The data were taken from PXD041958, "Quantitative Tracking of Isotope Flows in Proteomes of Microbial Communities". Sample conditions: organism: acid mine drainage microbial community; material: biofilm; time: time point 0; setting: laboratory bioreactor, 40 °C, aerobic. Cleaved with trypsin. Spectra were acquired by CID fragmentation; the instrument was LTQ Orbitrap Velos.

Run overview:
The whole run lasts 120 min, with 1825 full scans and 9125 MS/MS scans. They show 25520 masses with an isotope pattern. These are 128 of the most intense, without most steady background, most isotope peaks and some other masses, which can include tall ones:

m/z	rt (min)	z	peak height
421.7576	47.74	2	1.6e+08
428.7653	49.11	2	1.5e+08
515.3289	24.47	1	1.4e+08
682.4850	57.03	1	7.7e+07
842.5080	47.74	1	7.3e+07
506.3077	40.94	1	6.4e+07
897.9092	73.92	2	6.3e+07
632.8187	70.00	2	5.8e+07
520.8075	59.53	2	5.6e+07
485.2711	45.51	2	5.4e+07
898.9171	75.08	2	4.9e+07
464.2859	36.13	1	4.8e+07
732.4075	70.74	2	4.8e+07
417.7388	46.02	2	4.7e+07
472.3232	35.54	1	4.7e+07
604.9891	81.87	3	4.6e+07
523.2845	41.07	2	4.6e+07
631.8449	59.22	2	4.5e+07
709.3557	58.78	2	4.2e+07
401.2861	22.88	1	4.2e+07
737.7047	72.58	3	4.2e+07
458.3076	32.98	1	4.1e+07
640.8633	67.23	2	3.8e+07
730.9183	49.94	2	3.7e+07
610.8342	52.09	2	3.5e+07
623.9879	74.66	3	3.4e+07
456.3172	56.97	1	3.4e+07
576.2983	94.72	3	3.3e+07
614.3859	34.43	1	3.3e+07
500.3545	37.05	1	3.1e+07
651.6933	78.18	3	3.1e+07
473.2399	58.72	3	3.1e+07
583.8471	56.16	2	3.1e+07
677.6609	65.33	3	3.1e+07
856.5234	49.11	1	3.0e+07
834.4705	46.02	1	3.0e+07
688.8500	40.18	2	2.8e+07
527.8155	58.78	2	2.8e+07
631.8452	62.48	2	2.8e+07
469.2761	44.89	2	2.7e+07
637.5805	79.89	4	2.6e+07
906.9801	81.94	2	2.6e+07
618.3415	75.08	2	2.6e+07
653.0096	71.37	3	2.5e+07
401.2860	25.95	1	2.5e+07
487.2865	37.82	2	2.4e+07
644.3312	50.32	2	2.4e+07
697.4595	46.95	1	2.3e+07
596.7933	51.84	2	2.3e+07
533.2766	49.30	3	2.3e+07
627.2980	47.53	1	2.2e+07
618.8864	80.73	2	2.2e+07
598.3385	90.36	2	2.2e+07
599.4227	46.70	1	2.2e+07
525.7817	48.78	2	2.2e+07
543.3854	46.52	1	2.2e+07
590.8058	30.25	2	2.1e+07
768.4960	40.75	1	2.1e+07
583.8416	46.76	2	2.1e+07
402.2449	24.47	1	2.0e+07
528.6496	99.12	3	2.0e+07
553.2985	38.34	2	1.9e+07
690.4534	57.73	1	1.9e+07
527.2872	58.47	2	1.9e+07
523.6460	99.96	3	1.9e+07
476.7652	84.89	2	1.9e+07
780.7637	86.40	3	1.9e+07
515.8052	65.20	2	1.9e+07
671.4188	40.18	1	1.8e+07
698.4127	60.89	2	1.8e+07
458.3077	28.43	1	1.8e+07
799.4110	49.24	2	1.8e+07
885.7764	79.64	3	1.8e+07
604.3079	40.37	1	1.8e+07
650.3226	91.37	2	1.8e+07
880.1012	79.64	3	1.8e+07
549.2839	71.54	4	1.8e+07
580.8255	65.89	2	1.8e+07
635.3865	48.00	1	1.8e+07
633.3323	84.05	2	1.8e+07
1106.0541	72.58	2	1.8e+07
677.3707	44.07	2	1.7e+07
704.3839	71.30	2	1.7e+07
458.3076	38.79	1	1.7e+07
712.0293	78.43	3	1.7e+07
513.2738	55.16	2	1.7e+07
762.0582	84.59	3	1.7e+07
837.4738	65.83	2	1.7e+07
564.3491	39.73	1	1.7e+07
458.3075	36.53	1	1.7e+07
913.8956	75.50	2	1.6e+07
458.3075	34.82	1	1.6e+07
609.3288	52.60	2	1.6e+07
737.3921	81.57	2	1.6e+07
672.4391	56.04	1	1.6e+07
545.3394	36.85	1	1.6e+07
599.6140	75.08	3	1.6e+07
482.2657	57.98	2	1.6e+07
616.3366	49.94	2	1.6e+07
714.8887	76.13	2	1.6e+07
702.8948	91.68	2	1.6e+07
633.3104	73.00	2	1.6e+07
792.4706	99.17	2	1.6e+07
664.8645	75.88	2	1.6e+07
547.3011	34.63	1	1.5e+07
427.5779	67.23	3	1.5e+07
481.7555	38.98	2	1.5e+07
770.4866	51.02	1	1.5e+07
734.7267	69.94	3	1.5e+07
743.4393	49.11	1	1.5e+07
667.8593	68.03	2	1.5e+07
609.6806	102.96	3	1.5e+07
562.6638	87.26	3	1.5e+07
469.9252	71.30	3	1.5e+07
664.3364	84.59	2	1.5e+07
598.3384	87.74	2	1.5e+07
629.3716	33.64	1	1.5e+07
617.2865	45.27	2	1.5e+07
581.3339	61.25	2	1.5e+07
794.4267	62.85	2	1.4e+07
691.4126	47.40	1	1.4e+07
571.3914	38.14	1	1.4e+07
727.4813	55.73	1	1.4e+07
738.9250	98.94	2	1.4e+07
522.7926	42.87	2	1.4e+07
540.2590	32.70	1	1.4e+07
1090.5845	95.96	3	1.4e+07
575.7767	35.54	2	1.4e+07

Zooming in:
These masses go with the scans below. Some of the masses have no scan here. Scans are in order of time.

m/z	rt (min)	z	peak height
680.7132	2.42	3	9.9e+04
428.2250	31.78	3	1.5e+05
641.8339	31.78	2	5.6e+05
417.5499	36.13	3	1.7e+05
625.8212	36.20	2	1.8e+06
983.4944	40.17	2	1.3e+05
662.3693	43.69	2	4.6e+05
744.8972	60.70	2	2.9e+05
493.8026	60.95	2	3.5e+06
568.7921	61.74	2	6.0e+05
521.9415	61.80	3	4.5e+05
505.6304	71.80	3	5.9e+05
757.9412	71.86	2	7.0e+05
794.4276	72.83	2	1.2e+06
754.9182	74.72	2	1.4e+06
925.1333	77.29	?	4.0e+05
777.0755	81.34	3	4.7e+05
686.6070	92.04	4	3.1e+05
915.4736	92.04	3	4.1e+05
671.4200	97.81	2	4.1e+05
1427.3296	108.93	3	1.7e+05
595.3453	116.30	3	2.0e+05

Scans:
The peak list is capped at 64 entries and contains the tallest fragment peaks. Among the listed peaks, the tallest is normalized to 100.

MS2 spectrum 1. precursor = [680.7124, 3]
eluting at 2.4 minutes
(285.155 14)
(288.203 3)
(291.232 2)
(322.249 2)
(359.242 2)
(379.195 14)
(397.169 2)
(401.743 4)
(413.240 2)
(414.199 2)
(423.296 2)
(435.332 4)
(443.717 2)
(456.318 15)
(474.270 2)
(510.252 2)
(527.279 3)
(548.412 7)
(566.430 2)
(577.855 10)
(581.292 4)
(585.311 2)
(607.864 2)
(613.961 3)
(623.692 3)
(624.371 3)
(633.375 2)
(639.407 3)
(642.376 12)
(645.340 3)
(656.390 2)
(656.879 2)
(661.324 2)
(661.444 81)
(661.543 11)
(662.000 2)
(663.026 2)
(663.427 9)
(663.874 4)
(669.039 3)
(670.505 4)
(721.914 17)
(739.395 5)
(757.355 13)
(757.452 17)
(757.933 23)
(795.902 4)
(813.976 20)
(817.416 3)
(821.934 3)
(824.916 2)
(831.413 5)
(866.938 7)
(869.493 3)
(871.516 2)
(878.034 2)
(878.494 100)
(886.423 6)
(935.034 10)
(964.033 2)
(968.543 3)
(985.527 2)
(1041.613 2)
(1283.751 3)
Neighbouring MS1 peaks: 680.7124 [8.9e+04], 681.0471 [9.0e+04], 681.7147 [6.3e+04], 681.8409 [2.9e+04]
Fragment annotation: y2 (288.203) | y7^2 (379.195) | y8^2 (443.717) | y4 (474.270) | y11^2 (585.311) | b6 (645.340) | b8 (871.516) | y8 (886.423) | b10 (1041.613) | b12 (1283.751)
Sequence: TTTLDILLGLLEPGEGELR
Posterior probability: 90%

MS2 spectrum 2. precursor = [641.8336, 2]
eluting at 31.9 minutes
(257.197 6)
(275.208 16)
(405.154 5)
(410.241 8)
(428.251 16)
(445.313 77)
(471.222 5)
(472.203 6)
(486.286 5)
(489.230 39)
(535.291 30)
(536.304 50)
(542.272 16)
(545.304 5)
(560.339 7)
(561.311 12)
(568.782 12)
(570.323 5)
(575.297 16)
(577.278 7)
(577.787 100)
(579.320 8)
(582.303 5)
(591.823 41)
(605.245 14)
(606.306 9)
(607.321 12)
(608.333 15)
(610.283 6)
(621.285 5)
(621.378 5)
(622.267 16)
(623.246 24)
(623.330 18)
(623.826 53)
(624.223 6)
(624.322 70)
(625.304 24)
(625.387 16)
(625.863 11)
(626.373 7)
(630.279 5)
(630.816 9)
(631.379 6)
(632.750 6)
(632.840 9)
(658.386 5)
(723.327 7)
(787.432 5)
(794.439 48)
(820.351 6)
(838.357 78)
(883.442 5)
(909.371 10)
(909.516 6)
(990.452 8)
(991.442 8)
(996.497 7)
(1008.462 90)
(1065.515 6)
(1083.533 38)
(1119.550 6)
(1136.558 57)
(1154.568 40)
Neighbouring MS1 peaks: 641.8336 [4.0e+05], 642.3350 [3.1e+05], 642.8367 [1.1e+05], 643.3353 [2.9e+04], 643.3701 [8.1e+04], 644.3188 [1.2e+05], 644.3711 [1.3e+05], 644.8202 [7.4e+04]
Fragment annotation: y2-H2O (257.197) | y2 (275.208) | y4 (445.313) | b5-H2O (471.222) | b5-NH3 (472.203) | b5 (489.230) | y10^2 (542.272) | y5 (560.339) | b11^2 (568.782) | y11^2 (577.787) | y6 (631.379) | b7 (723.327) | y7 (794.439) | b8-H2O (820.351) | b8 (838.357) | b10-H2O (990.452) | b10-NH3 (991.442) | y9 (996.497) | b10 (1008.462) | y10-H2O (1065.515) | y10 (1083.533) | b11 (1136.558) | y11 (1154.568)
Sequence: KASSDYADAVKK
Posterior probability: 99%

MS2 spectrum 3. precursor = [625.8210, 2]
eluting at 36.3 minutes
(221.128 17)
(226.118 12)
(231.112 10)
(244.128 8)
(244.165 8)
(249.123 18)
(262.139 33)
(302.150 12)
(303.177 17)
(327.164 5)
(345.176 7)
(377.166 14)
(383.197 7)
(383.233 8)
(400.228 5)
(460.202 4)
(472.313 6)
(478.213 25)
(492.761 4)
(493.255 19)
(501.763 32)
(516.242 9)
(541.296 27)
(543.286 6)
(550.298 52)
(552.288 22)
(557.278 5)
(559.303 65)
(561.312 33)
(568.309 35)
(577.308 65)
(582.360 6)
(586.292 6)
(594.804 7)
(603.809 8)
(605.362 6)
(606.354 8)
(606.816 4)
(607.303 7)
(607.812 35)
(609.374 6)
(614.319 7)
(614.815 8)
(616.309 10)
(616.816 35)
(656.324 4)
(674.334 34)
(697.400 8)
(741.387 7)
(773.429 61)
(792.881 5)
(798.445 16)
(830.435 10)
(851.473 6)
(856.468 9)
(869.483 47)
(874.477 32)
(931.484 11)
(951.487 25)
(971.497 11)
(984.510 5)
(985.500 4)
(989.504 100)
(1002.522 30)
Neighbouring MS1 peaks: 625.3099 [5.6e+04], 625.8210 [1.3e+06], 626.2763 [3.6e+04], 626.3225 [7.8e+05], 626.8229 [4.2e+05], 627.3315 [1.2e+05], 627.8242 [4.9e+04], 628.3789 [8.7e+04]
Fragment annotation: a2 (221.128) | b2-H2O (231.112) | y2-H2O (244.128) | b2 (249.123) | y2 (262.139) | b3-H2O (302.150) | internal TDK-H2O (327.164) | internal TDK (345.176) | y3 (377.166) | y4-H2O (460.202) | y4 (478.213) | y9-H2O^2 (492.761) | y9-NH3^2 (493.255) | y9^2 (501.763) | internal PVTDK (541.296) | y10-H2O^2 (543.286) | b10-H2O^2 (550.298) | y10^2 (552.288) | b10^2 (559.303) | b5 (577.308) | prec-H2O^2 (616.816) | y6-H2O (656.324) | y6 (674.334) | b7 (773.429) | y7 (830.435) | b8-H2O (856.468) | b8 (874.477) | y8 (931.484) | b9-H2O (971.497) | y9-H2O (984.510) | y9-NH3 (985.500) | b9 (989.504) | y9 (1002.522)
Sequence: FTATRPVTDKD
Posterior probability: 99%

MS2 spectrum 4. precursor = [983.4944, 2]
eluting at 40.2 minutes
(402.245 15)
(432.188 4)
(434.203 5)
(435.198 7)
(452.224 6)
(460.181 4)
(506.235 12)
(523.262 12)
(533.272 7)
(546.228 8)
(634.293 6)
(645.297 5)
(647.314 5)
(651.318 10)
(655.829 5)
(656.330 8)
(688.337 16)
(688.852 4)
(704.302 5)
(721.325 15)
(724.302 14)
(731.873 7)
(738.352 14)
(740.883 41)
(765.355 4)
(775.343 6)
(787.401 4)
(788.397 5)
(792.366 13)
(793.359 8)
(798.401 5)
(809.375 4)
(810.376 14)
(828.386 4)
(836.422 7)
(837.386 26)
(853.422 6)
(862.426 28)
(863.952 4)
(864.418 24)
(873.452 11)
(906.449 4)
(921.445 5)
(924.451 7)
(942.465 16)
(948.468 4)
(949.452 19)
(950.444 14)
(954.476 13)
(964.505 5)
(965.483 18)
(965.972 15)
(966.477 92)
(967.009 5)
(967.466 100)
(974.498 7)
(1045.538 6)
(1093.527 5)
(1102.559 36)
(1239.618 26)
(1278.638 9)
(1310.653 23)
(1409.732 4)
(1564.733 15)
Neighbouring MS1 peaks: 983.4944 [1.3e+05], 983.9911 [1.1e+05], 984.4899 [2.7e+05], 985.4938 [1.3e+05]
Fragment annotation: y3 (402.245) | b10-H2O^2 (452.224) | y13-NH3^2 (647.314) | y13^2 (655.829) | b7 (656.330) | y6 (688.337) | y15-H2O^2 (731.873) | y15^2 (740.883) | y16^2 (798.401) | a9 (836.422) | y18-H2O^2 (853.422) | y18^2 (862.426) | b9 (864.418) | y8 (873.452) | b10 (921.445) | y9 (974.498) | y10 (1045.538) | b12 (1093.527) | y11 (1102.559) | y12 (1239.618) | b14 (1278.638) | y13 (1310.653) | y14 (1409.732) | b17 (1564.733)
Sequence: LEGADAVAHGATGKGNDQVR
Posterior probability: 90%

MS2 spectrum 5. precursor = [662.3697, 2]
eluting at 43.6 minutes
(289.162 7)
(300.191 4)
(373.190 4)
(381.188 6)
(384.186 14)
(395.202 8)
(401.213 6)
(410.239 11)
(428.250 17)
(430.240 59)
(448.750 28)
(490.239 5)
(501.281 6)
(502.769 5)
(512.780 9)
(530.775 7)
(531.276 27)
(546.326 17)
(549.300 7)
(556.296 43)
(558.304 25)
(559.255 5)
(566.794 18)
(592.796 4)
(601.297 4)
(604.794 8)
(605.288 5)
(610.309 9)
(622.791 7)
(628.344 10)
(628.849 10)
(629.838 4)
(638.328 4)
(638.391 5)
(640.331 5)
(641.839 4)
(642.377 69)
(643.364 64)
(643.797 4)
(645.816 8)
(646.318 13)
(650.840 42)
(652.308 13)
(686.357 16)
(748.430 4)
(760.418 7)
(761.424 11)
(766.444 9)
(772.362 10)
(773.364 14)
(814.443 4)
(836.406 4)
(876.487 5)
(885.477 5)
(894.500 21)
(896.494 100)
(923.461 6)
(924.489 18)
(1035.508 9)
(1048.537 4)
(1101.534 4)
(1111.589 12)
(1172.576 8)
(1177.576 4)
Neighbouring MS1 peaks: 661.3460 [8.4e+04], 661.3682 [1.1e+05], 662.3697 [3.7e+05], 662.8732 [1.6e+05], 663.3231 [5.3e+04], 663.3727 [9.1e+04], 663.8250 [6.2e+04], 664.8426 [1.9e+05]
Fragment annotation: b3 (300.191) | b4-H2O (410.239) | b4 (428.250) | y4 (430.240) | y9^2 (448.750) | y5 (501.281) | y10^2 (512.780) | y11^2 (556.296) | y6 (558.304) | b6 (638.391) | y7 (686.357) | b7-H2O (748.430) | b7 (766.444) | b9-H2O (876.487) | b9 (894.500) | y9 (896.494) | y11 (1111.589)
Sequence: LVSQPIQGAPSAR
Posterior probability: 99%

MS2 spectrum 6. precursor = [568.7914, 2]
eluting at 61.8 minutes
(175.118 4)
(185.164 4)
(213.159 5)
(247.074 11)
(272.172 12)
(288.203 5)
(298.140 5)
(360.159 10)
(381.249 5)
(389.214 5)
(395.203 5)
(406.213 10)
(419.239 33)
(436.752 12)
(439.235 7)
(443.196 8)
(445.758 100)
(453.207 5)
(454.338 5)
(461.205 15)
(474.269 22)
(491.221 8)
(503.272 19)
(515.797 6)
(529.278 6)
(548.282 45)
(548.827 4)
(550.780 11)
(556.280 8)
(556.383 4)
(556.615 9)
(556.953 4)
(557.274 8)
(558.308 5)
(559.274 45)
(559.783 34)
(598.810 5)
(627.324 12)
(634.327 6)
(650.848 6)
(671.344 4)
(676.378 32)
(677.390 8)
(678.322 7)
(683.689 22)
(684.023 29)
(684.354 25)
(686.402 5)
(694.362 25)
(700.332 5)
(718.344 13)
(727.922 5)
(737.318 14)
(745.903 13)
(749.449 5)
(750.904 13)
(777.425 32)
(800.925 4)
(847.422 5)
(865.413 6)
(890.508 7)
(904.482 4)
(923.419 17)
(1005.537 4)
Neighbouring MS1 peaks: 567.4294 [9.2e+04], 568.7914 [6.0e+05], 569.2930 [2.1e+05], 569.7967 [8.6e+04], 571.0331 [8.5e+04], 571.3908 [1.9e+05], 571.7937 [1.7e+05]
Fragment annotation: y1 (175.118) | b2 (247.074) | y2 (272.172) | b3 (360.159) | y6^2 (389.214) | y3 (419.239) | y7-H2O^2 (436.752) | b4-H2O (443.196) | y7^2 (445.758) | b4 (461.205) | y8^2 (503.272) | y4 (548.282) | prec-H2O^2 (559.783) | y5 (676.378) | b6-H2O (700.332) | b6 (718.344) | y6 (777.425) | b7 (865.413) | y7 (890.508) | y8 (1005.537)
Sequence: MDLTKQ[+0.9840]FPR
Posterior probability: 99%

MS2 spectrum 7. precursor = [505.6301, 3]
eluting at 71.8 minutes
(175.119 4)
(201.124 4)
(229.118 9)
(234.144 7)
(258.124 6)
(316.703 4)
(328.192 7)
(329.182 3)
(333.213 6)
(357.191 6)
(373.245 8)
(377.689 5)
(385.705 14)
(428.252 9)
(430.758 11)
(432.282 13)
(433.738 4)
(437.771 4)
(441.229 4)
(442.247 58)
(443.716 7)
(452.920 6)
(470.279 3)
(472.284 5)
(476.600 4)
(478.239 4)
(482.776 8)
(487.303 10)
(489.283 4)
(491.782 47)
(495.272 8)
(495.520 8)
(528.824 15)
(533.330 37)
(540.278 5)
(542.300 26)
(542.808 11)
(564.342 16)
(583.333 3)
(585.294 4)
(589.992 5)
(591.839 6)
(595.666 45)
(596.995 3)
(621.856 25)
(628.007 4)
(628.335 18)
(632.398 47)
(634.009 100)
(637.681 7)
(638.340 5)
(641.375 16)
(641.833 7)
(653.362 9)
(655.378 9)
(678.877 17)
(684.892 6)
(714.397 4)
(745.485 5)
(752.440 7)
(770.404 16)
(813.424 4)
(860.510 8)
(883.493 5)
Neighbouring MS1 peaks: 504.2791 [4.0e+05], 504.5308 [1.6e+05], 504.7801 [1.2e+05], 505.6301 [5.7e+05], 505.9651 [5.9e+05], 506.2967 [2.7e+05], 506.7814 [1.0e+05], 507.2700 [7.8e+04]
Fragment annotation: internal VT (201.124) | internal ID (229.118) | y2 (234.144) | y6^2 (316.703) | b6^2 (328.192) | internal KEA (329.182) | y3 (333.213) | y7^2 (373.245) | b7^2 (385.705) | internal KEAV (428.252) | y8^2 (430.758) | y4 (432.282) | b8-NH3^2 (433.738) | b8^2 (442.247) | b9-H2O^2 (482.776) | y9^2 (487.303) | b9^2 (491.782) | y5 (533.330) | b5 (542.300) | b11-NH3^2 (583.333) | b11^2 (591.839) | y6 (632.398) | b12^2 (641.375) | b6 (655.378) | b13^2 (684.892) | y7 (745.485) | b7 (770.404) | y8 (860.510) | b8 (883.493)
Sequence: NKEAVIDIVTVVSK
Posterior probability: 99%

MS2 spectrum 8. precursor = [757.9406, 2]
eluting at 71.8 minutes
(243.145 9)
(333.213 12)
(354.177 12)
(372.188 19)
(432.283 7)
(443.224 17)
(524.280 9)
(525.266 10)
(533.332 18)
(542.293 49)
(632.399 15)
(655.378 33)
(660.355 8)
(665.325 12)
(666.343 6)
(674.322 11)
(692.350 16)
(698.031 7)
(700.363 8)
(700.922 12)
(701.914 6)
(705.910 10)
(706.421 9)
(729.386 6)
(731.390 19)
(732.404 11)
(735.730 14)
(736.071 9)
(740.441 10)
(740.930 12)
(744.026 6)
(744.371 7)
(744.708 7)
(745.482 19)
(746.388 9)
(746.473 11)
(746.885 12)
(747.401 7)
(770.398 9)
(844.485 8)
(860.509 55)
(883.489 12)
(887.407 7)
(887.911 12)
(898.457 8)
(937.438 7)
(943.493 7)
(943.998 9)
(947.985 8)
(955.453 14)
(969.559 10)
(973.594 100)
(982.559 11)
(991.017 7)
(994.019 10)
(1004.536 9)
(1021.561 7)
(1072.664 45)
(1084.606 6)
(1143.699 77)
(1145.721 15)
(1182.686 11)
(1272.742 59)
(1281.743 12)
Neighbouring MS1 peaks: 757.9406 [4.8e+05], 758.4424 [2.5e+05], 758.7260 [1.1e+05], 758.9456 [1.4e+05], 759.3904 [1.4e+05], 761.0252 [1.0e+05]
The same neutral mass as scan 7, in a different charge state and at about the same time. Recurring here: scan 7's b7, b8, y3, y4, y5, y6, y7 and y8.
Fragment annotation: b2 (243.145) | y3 (333.213) | b3-H2O (354.177) | b3 (372.188) | y4 (432.283) | b4 (443.224) | b5-H2O (524.280) | b5-NH3 (525.266) | y5 (533.332) | b5 (542.293) | y6 (632.399) | b6 (655.378) | y13^2 (700.922) | y7 (745.482) | b7 (770.398) | y8 (860.509) | b8 (883.489) | y9 (973.594) | b9 (982.559) | y10 (1072.664) | y11 (1143.699) | y12 (1272.742) | b12 (1281.743)
Sequence: NKEAVIDIVTVVSK
Posterior probability: 99%

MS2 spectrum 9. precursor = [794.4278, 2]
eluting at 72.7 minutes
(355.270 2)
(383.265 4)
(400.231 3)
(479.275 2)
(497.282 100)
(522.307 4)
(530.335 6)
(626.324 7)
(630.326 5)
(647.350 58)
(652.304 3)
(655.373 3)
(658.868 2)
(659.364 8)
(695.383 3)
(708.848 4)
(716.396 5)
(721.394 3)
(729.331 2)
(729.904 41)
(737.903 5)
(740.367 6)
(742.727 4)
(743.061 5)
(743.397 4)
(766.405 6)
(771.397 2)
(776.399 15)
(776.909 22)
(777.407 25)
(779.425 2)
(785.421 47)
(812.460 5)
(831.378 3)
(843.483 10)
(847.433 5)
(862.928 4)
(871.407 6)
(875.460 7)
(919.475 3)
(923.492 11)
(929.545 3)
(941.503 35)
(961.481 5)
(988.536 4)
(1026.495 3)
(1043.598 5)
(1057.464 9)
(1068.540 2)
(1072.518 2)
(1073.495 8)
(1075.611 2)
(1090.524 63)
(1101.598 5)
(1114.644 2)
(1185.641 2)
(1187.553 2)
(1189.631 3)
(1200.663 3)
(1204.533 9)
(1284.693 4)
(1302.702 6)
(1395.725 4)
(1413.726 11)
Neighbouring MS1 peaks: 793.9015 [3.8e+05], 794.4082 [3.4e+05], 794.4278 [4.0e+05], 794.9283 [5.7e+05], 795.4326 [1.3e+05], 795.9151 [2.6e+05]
Fragment annotation: y5-NH3 (630.326) | y5 (647.350) | b6-H2O (695.383) | y12-NH3^2 (721.394) | y12^2 (729.904) | y6 (776.399) | prec-H2O^2 (785.421) | b7 (812.460) | y7 (875.460) | b8-H2O (923.492) | b8 (941.503) | y8 (988.536) | b11 (1284.693) | y11 (1302.702) | b12-H2O (1395.725) | b12 (1413.726)
Sequence: ERLNSLVEPFVER
Posterior probability: 99%

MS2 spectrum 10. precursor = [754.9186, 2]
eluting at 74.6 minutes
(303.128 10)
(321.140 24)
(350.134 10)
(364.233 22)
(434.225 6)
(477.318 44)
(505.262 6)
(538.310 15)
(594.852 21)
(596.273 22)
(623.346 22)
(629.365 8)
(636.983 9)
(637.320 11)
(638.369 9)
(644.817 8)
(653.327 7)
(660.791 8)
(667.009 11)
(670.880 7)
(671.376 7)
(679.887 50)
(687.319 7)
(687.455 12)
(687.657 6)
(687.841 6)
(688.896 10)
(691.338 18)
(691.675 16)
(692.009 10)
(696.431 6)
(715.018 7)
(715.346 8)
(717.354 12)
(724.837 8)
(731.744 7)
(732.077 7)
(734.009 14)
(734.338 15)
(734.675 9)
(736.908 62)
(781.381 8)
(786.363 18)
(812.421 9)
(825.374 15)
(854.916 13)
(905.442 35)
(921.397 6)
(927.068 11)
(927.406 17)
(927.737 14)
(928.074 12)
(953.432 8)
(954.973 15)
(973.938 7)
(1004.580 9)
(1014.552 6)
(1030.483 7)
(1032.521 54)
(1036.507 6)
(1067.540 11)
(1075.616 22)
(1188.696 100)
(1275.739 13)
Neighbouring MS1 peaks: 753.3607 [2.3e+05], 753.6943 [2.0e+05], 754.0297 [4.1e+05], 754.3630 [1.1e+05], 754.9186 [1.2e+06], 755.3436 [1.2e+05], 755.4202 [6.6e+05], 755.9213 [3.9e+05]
Fragment annotation: y3-H2O (303.128) | y3 (321.140) | b3 (364.233) | y4 (434.225) | b4 (477.318) | y5 (505.262) | b10^2 (538.310) | b11^2 (594.852) | b12-H2O^2 (629.365) | b12^2 (638.369) | b13-H2O^2 (679.887) | b6 (687.455) | b13^2 (688.896) | b9 (1004.580) | y10 (1032.521) | b10 (1075.616) | b11 (1188.696) | b12 (1275.739)
Sequence: IHIIPLSTEAISTN
Posterior probability: 99%

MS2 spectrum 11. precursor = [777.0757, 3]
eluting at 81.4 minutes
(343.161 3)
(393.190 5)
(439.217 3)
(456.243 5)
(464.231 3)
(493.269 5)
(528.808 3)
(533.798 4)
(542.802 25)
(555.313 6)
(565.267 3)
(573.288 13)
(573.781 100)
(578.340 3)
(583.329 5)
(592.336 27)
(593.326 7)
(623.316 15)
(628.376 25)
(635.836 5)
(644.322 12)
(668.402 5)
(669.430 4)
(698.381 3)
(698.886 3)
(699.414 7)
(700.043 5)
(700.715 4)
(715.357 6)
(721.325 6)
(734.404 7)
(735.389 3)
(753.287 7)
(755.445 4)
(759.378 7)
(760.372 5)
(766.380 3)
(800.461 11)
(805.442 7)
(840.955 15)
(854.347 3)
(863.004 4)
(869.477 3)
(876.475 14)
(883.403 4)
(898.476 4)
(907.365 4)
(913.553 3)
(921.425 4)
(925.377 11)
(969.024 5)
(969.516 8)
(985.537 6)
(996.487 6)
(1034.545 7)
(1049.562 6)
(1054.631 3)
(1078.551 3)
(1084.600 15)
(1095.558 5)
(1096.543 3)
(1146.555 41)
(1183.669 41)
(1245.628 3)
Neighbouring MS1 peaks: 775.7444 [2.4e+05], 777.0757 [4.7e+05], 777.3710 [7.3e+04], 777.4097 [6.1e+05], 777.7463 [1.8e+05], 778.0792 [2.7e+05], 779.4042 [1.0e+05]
Fragment annotation: y3 (393.190) | y4 (464.231) | b9^2 (493.269) | b10-H2O^2 (533.798) | b10^2 (542.802) | y10-NH3^2 (565.267) | y10^2 (573.781) | b11-H2O^2 (583.329) | b11^2 (592.336) | y11^2 (623.316) | y6 (721.325) | b18^2 (969.024) | b9 (985.537) | b19^2 (1034.545) | b10 (1084.600) | y10 (1146.555) | b11 (1183.669) | y11 (1245.628)
Sequence: VSSVEIRDVVVPQSLQEAMSR
Posterior probability: 90%

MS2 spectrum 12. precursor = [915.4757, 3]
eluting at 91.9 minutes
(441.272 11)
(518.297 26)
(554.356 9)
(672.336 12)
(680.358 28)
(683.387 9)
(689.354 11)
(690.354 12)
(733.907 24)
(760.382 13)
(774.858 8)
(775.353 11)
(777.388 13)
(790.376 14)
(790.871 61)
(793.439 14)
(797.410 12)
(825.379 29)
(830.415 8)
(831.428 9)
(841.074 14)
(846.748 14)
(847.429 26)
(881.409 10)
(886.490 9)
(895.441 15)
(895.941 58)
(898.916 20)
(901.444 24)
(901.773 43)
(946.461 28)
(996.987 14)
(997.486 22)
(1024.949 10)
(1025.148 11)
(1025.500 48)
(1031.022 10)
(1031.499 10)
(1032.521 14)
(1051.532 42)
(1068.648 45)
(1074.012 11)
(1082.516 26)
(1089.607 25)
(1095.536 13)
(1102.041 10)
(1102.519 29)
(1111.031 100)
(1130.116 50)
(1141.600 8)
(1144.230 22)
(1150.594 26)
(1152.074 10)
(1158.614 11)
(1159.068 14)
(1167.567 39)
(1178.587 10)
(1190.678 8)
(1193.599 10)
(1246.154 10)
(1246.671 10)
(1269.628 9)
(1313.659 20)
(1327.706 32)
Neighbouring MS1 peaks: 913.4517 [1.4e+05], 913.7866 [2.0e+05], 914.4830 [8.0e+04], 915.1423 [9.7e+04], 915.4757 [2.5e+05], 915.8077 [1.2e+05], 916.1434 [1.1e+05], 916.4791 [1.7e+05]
Fragment annotation: b4 (441.272) | b5 (554.356) | y6 (680.358) | y7 (793.439) | b14^2 (797.410) | y15^2 (881.409) | y18^2 (1031.499) | b18^2 (1032.521) | y9 (1051.532) | y19^2 (1095.536) | y10 (1150.594) | y20^2 (1152.074) | b20^2 (1178.587) | y11 (1313.659)
Sequence: LVEVIKGDKTSMEYVEEIYELAGK picked at isotope +1
Posterior probability: 90%

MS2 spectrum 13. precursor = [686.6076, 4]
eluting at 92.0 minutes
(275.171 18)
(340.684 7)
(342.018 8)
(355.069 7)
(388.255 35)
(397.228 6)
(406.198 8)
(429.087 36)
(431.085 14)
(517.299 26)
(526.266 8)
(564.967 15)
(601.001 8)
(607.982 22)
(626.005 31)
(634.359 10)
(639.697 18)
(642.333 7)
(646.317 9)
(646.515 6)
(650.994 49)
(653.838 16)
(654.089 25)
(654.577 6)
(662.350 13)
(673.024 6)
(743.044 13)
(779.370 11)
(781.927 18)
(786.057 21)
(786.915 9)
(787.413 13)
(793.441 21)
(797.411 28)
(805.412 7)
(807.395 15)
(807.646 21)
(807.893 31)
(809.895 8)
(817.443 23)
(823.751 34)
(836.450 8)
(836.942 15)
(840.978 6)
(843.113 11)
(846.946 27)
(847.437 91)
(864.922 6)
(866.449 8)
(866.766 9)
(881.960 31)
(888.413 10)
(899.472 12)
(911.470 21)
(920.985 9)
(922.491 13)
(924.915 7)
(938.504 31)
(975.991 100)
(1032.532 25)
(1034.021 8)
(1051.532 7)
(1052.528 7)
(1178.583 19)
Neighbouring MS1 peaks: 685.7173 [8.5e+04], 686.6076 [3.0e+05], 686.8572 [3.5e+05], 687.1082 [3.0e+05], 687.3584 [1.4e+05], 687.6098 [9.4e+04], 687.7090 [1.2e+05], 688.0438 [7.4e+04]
Fragment annotation: y3 (275.171) | y6^2 (340.684) | y4 (388.255) | y7^2 (397.228) | internal EIY (406.198) | y5 (517.299) | y9^2 (526.266) | b15^3 (564.967) | b16^3 (607.982) | b17^3 (650.994) | y6-H2O (662.350) | b19^3 (743.044) | b20^3 (786.057) | y7 (793.441) | b14^2 (797.411) | b21^3 (823.751) | b15^2 (846.946) | b22^3 (847.437) | b23^3 (866.449) | b16^2 (911.470) | y8 (922.491) | b17^2 (975.991) | b18^2 (1032.532) | y9 (1051.532) | y9 13C (1052.528) | b20^2 (1178.583)
Sequence: LVEVIKGDKTSMEYVEEIYELAGK
Posterior probability: 90%

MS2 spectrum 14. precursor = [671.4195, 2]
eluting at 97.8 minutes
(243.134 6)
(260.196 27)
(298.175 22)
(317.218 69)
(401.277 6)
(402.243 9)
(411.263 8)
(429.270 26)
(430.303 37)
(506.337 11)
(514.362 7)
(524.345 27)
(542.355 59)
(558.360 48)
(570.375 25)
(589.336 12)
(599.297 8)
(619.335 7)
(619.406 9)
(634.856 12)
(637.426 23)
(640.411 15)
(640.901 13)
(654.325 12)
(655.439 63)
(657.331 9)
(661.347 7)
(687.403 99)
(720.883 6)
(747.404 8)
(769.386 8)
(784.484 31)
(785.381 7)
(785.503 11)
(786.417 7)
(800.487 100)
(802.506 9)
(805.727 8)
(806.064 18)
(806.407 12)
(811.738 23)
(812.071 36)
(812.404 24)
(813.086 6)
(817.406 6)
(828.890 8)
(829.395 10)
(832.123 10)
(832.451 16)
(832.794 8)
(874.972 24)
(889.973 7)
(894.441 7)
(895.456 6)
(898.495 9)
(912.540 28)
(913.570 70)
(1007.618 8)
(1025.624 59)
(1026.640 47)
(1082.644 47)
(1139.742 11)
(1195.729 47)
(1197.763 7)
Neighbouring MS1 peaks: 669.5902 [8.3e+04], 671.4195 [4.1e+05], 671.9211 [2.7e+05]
Fragment annotation: internal LE (243.134) | y2 (260.196) | b3-H2O (298.175) | y3 (317.218) | a4 (401.277) | b4-H2O (411.263) | b4 (429.270) | y4 (430.303) | a5 (514.362) | b5-H2O (524.345) | b5 (542.355) | y5 (558.360) | y10^2 (570.375) | b6-H2O (637.426) | b6 (655.439) | y6 (687.403) | b7 (784.484) | y7 (800.487) | b8 (912.540) | y8 (913.570) | b9-H2O (1007.618) | b9 (1025.624) | b10 (1082.644) | y10 (1139.742) | b11 (1195.729)
Sequence: TTLLLLEQLGLK
Posterior probability: 99%

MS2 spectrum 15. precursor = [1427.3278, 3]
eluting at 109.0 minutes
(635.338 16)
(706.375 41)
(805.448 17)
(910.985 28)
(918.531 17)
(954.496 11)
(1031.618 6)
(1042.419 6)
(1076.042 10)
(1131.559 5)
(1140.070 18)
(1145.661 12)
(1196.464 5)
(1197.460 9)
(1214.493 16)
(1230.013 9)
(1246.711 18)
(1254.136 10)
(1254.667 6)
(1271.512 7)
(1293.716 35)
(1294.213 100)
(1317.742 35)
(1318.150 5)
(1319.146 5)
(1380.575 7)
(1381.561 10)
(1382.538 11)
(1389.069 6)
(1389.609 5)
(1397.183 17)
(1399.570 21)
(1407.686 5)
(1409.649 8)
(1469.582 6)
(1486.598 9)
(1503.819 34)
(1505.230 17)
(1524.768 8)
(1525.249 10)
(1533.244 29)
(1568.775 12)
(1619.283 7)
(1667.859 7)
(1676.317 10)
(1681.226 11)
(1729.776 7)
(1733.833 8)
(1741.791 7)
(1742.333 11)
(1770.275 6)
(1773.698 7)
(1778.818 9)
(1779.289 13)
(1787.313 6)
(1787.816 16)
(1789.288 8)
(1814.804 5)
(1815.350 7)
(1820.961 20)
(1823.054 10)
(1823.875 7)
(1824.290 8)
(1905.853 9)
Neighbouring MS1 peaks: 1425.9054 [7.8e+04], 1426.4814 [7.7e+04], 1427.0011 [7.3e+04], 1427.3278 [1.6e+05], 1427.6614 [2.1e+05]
Fragment annotation: y5 (635.338) | y6 (706.375) | y7 (805.448) | y16^2 (910.985) | y8 (918.531) | y17^2 (954.496) | y9 (1031.618) | b9 (1042.419) | y19^2 (1076.042) | y20-NH3^2 (1131.559) | y20^2 (1140.070) | y10 (1145.661) | b11-NH3 (1197.460) | b11 (1214.493) | y11 (1246.711) | y22^2 (1254.136) | b12 (1271.512) | y12 (1317.742) | y23^2 (1318.150) | b14-H2O (1381.561) | b14-NH3 (1382.538) | y25^2 (1397.183) | b14 (1399.570) | b15-NH3 (1469.582) | b15 (1486.598) | y13 (1503.819) | y29^2 (1533.244) | y30^2 (1568.775) | y31^2 (1619.283) | y32^2 (1676.317) | y16 (1820.961)
Sequence: YTGMMNVMNTAGGASGTQN[+0.9840]IQENSPGYWATNLLVAYDLPK picked at isotope +1
Posterior probability: 90%

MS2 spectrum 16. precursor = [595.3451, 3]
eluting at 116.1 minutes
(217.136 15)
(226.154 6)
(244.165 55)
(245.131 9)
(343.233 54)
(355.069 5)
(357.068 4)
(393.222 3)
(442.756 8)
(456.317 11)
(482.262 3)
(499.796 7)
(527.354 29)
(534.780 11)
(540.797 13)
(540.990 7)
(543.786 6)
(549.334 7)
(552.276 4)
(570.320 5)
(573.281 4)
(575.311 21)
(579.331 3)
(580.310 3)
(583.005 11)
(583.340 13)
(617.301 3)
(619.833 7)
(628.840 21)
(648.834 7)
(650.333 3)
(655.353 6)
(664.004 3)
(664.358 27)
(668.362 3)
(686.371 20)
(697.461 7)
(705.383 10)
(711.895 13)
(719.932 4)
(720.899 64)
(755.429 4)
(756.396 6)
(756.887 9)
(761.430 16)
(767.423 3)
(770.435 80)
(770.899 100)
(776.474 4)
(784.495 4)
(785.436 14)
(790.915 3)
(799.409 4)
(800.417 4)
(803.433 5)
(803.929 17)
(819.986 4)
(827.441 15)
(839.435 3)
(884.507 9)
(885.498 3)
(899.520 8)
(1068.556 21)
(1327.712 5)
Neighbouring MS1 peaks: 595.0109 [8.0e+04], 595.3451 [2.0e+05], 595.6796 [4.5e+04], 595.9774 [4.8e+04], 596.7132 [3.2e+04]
Fragment annotation: y2-H2O (226.154) | y2 (244.165) | y3 (343.233) | y4 (456.317) | y10^2 (499.796) | y5 (527.354) | y11^2 (549.334) | b6 (573.281) | b7-H2O (668.362) | b7 (686.371) | y7 (697.461) | y14^2 (719.932) | b8-H2O (767.423) | y15^2 (776.474) | y8 (784.495) | b8 (785.436) | y16^2 (819.986) | b9 (884.507) | y9 (899.520) | b11-H2O (1068.556) | b14 (1327.712)
Sequence: SGSLDLIVVDSVAALVPK picked at isotope +1
Posterior probability: 99%

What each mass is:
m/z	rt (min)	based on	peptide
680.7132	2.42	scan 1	TTTLDILLGLLEPGEGELR
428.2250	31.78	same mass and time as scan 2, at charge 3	KASSDYADAVKK
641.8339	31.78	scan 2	KASSDYADAVKK
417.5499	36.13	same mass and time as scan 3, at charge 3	FTATRPVTDKD
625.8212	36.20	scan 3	FTATRPVTDKD
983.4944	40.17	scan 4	LEGADAVAHGATGKGNDQVR
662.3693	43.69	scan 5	LVSQPIQGAPSAR
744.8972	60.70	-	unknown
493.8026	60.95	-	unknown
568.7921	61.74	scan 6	MDLTKQ[+0.9840]FPR
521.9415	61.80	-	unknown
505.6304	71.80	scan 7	NKEAVIDIVTVVSK
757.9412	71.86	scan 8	NKEAVIDIVTVVSK
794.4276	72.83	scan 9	ERLNSLVEPFVER
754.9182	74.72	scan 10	IHIIPLSTEAISTN
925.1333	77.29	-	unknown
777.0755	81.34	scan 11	VSSVEIRDVVVPQSLQEAMSR
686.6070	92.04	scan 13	LVEVIKGDKTSMEYVEEIYELAGK
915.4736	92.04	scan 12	LVEVIKGDKTSMEYVEEIYELAGK picked at isotope +1
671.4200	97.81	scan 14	TTLLLLEQLGLK
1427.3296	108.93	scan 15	YTGMMNVMNTAGGASGTQN[+0.9840]IQENSPGYWATNLLVAYDLPK picked at isotope +1
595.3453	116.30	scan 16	SGSLDLIVVDSVAALVPK picked at isotope +1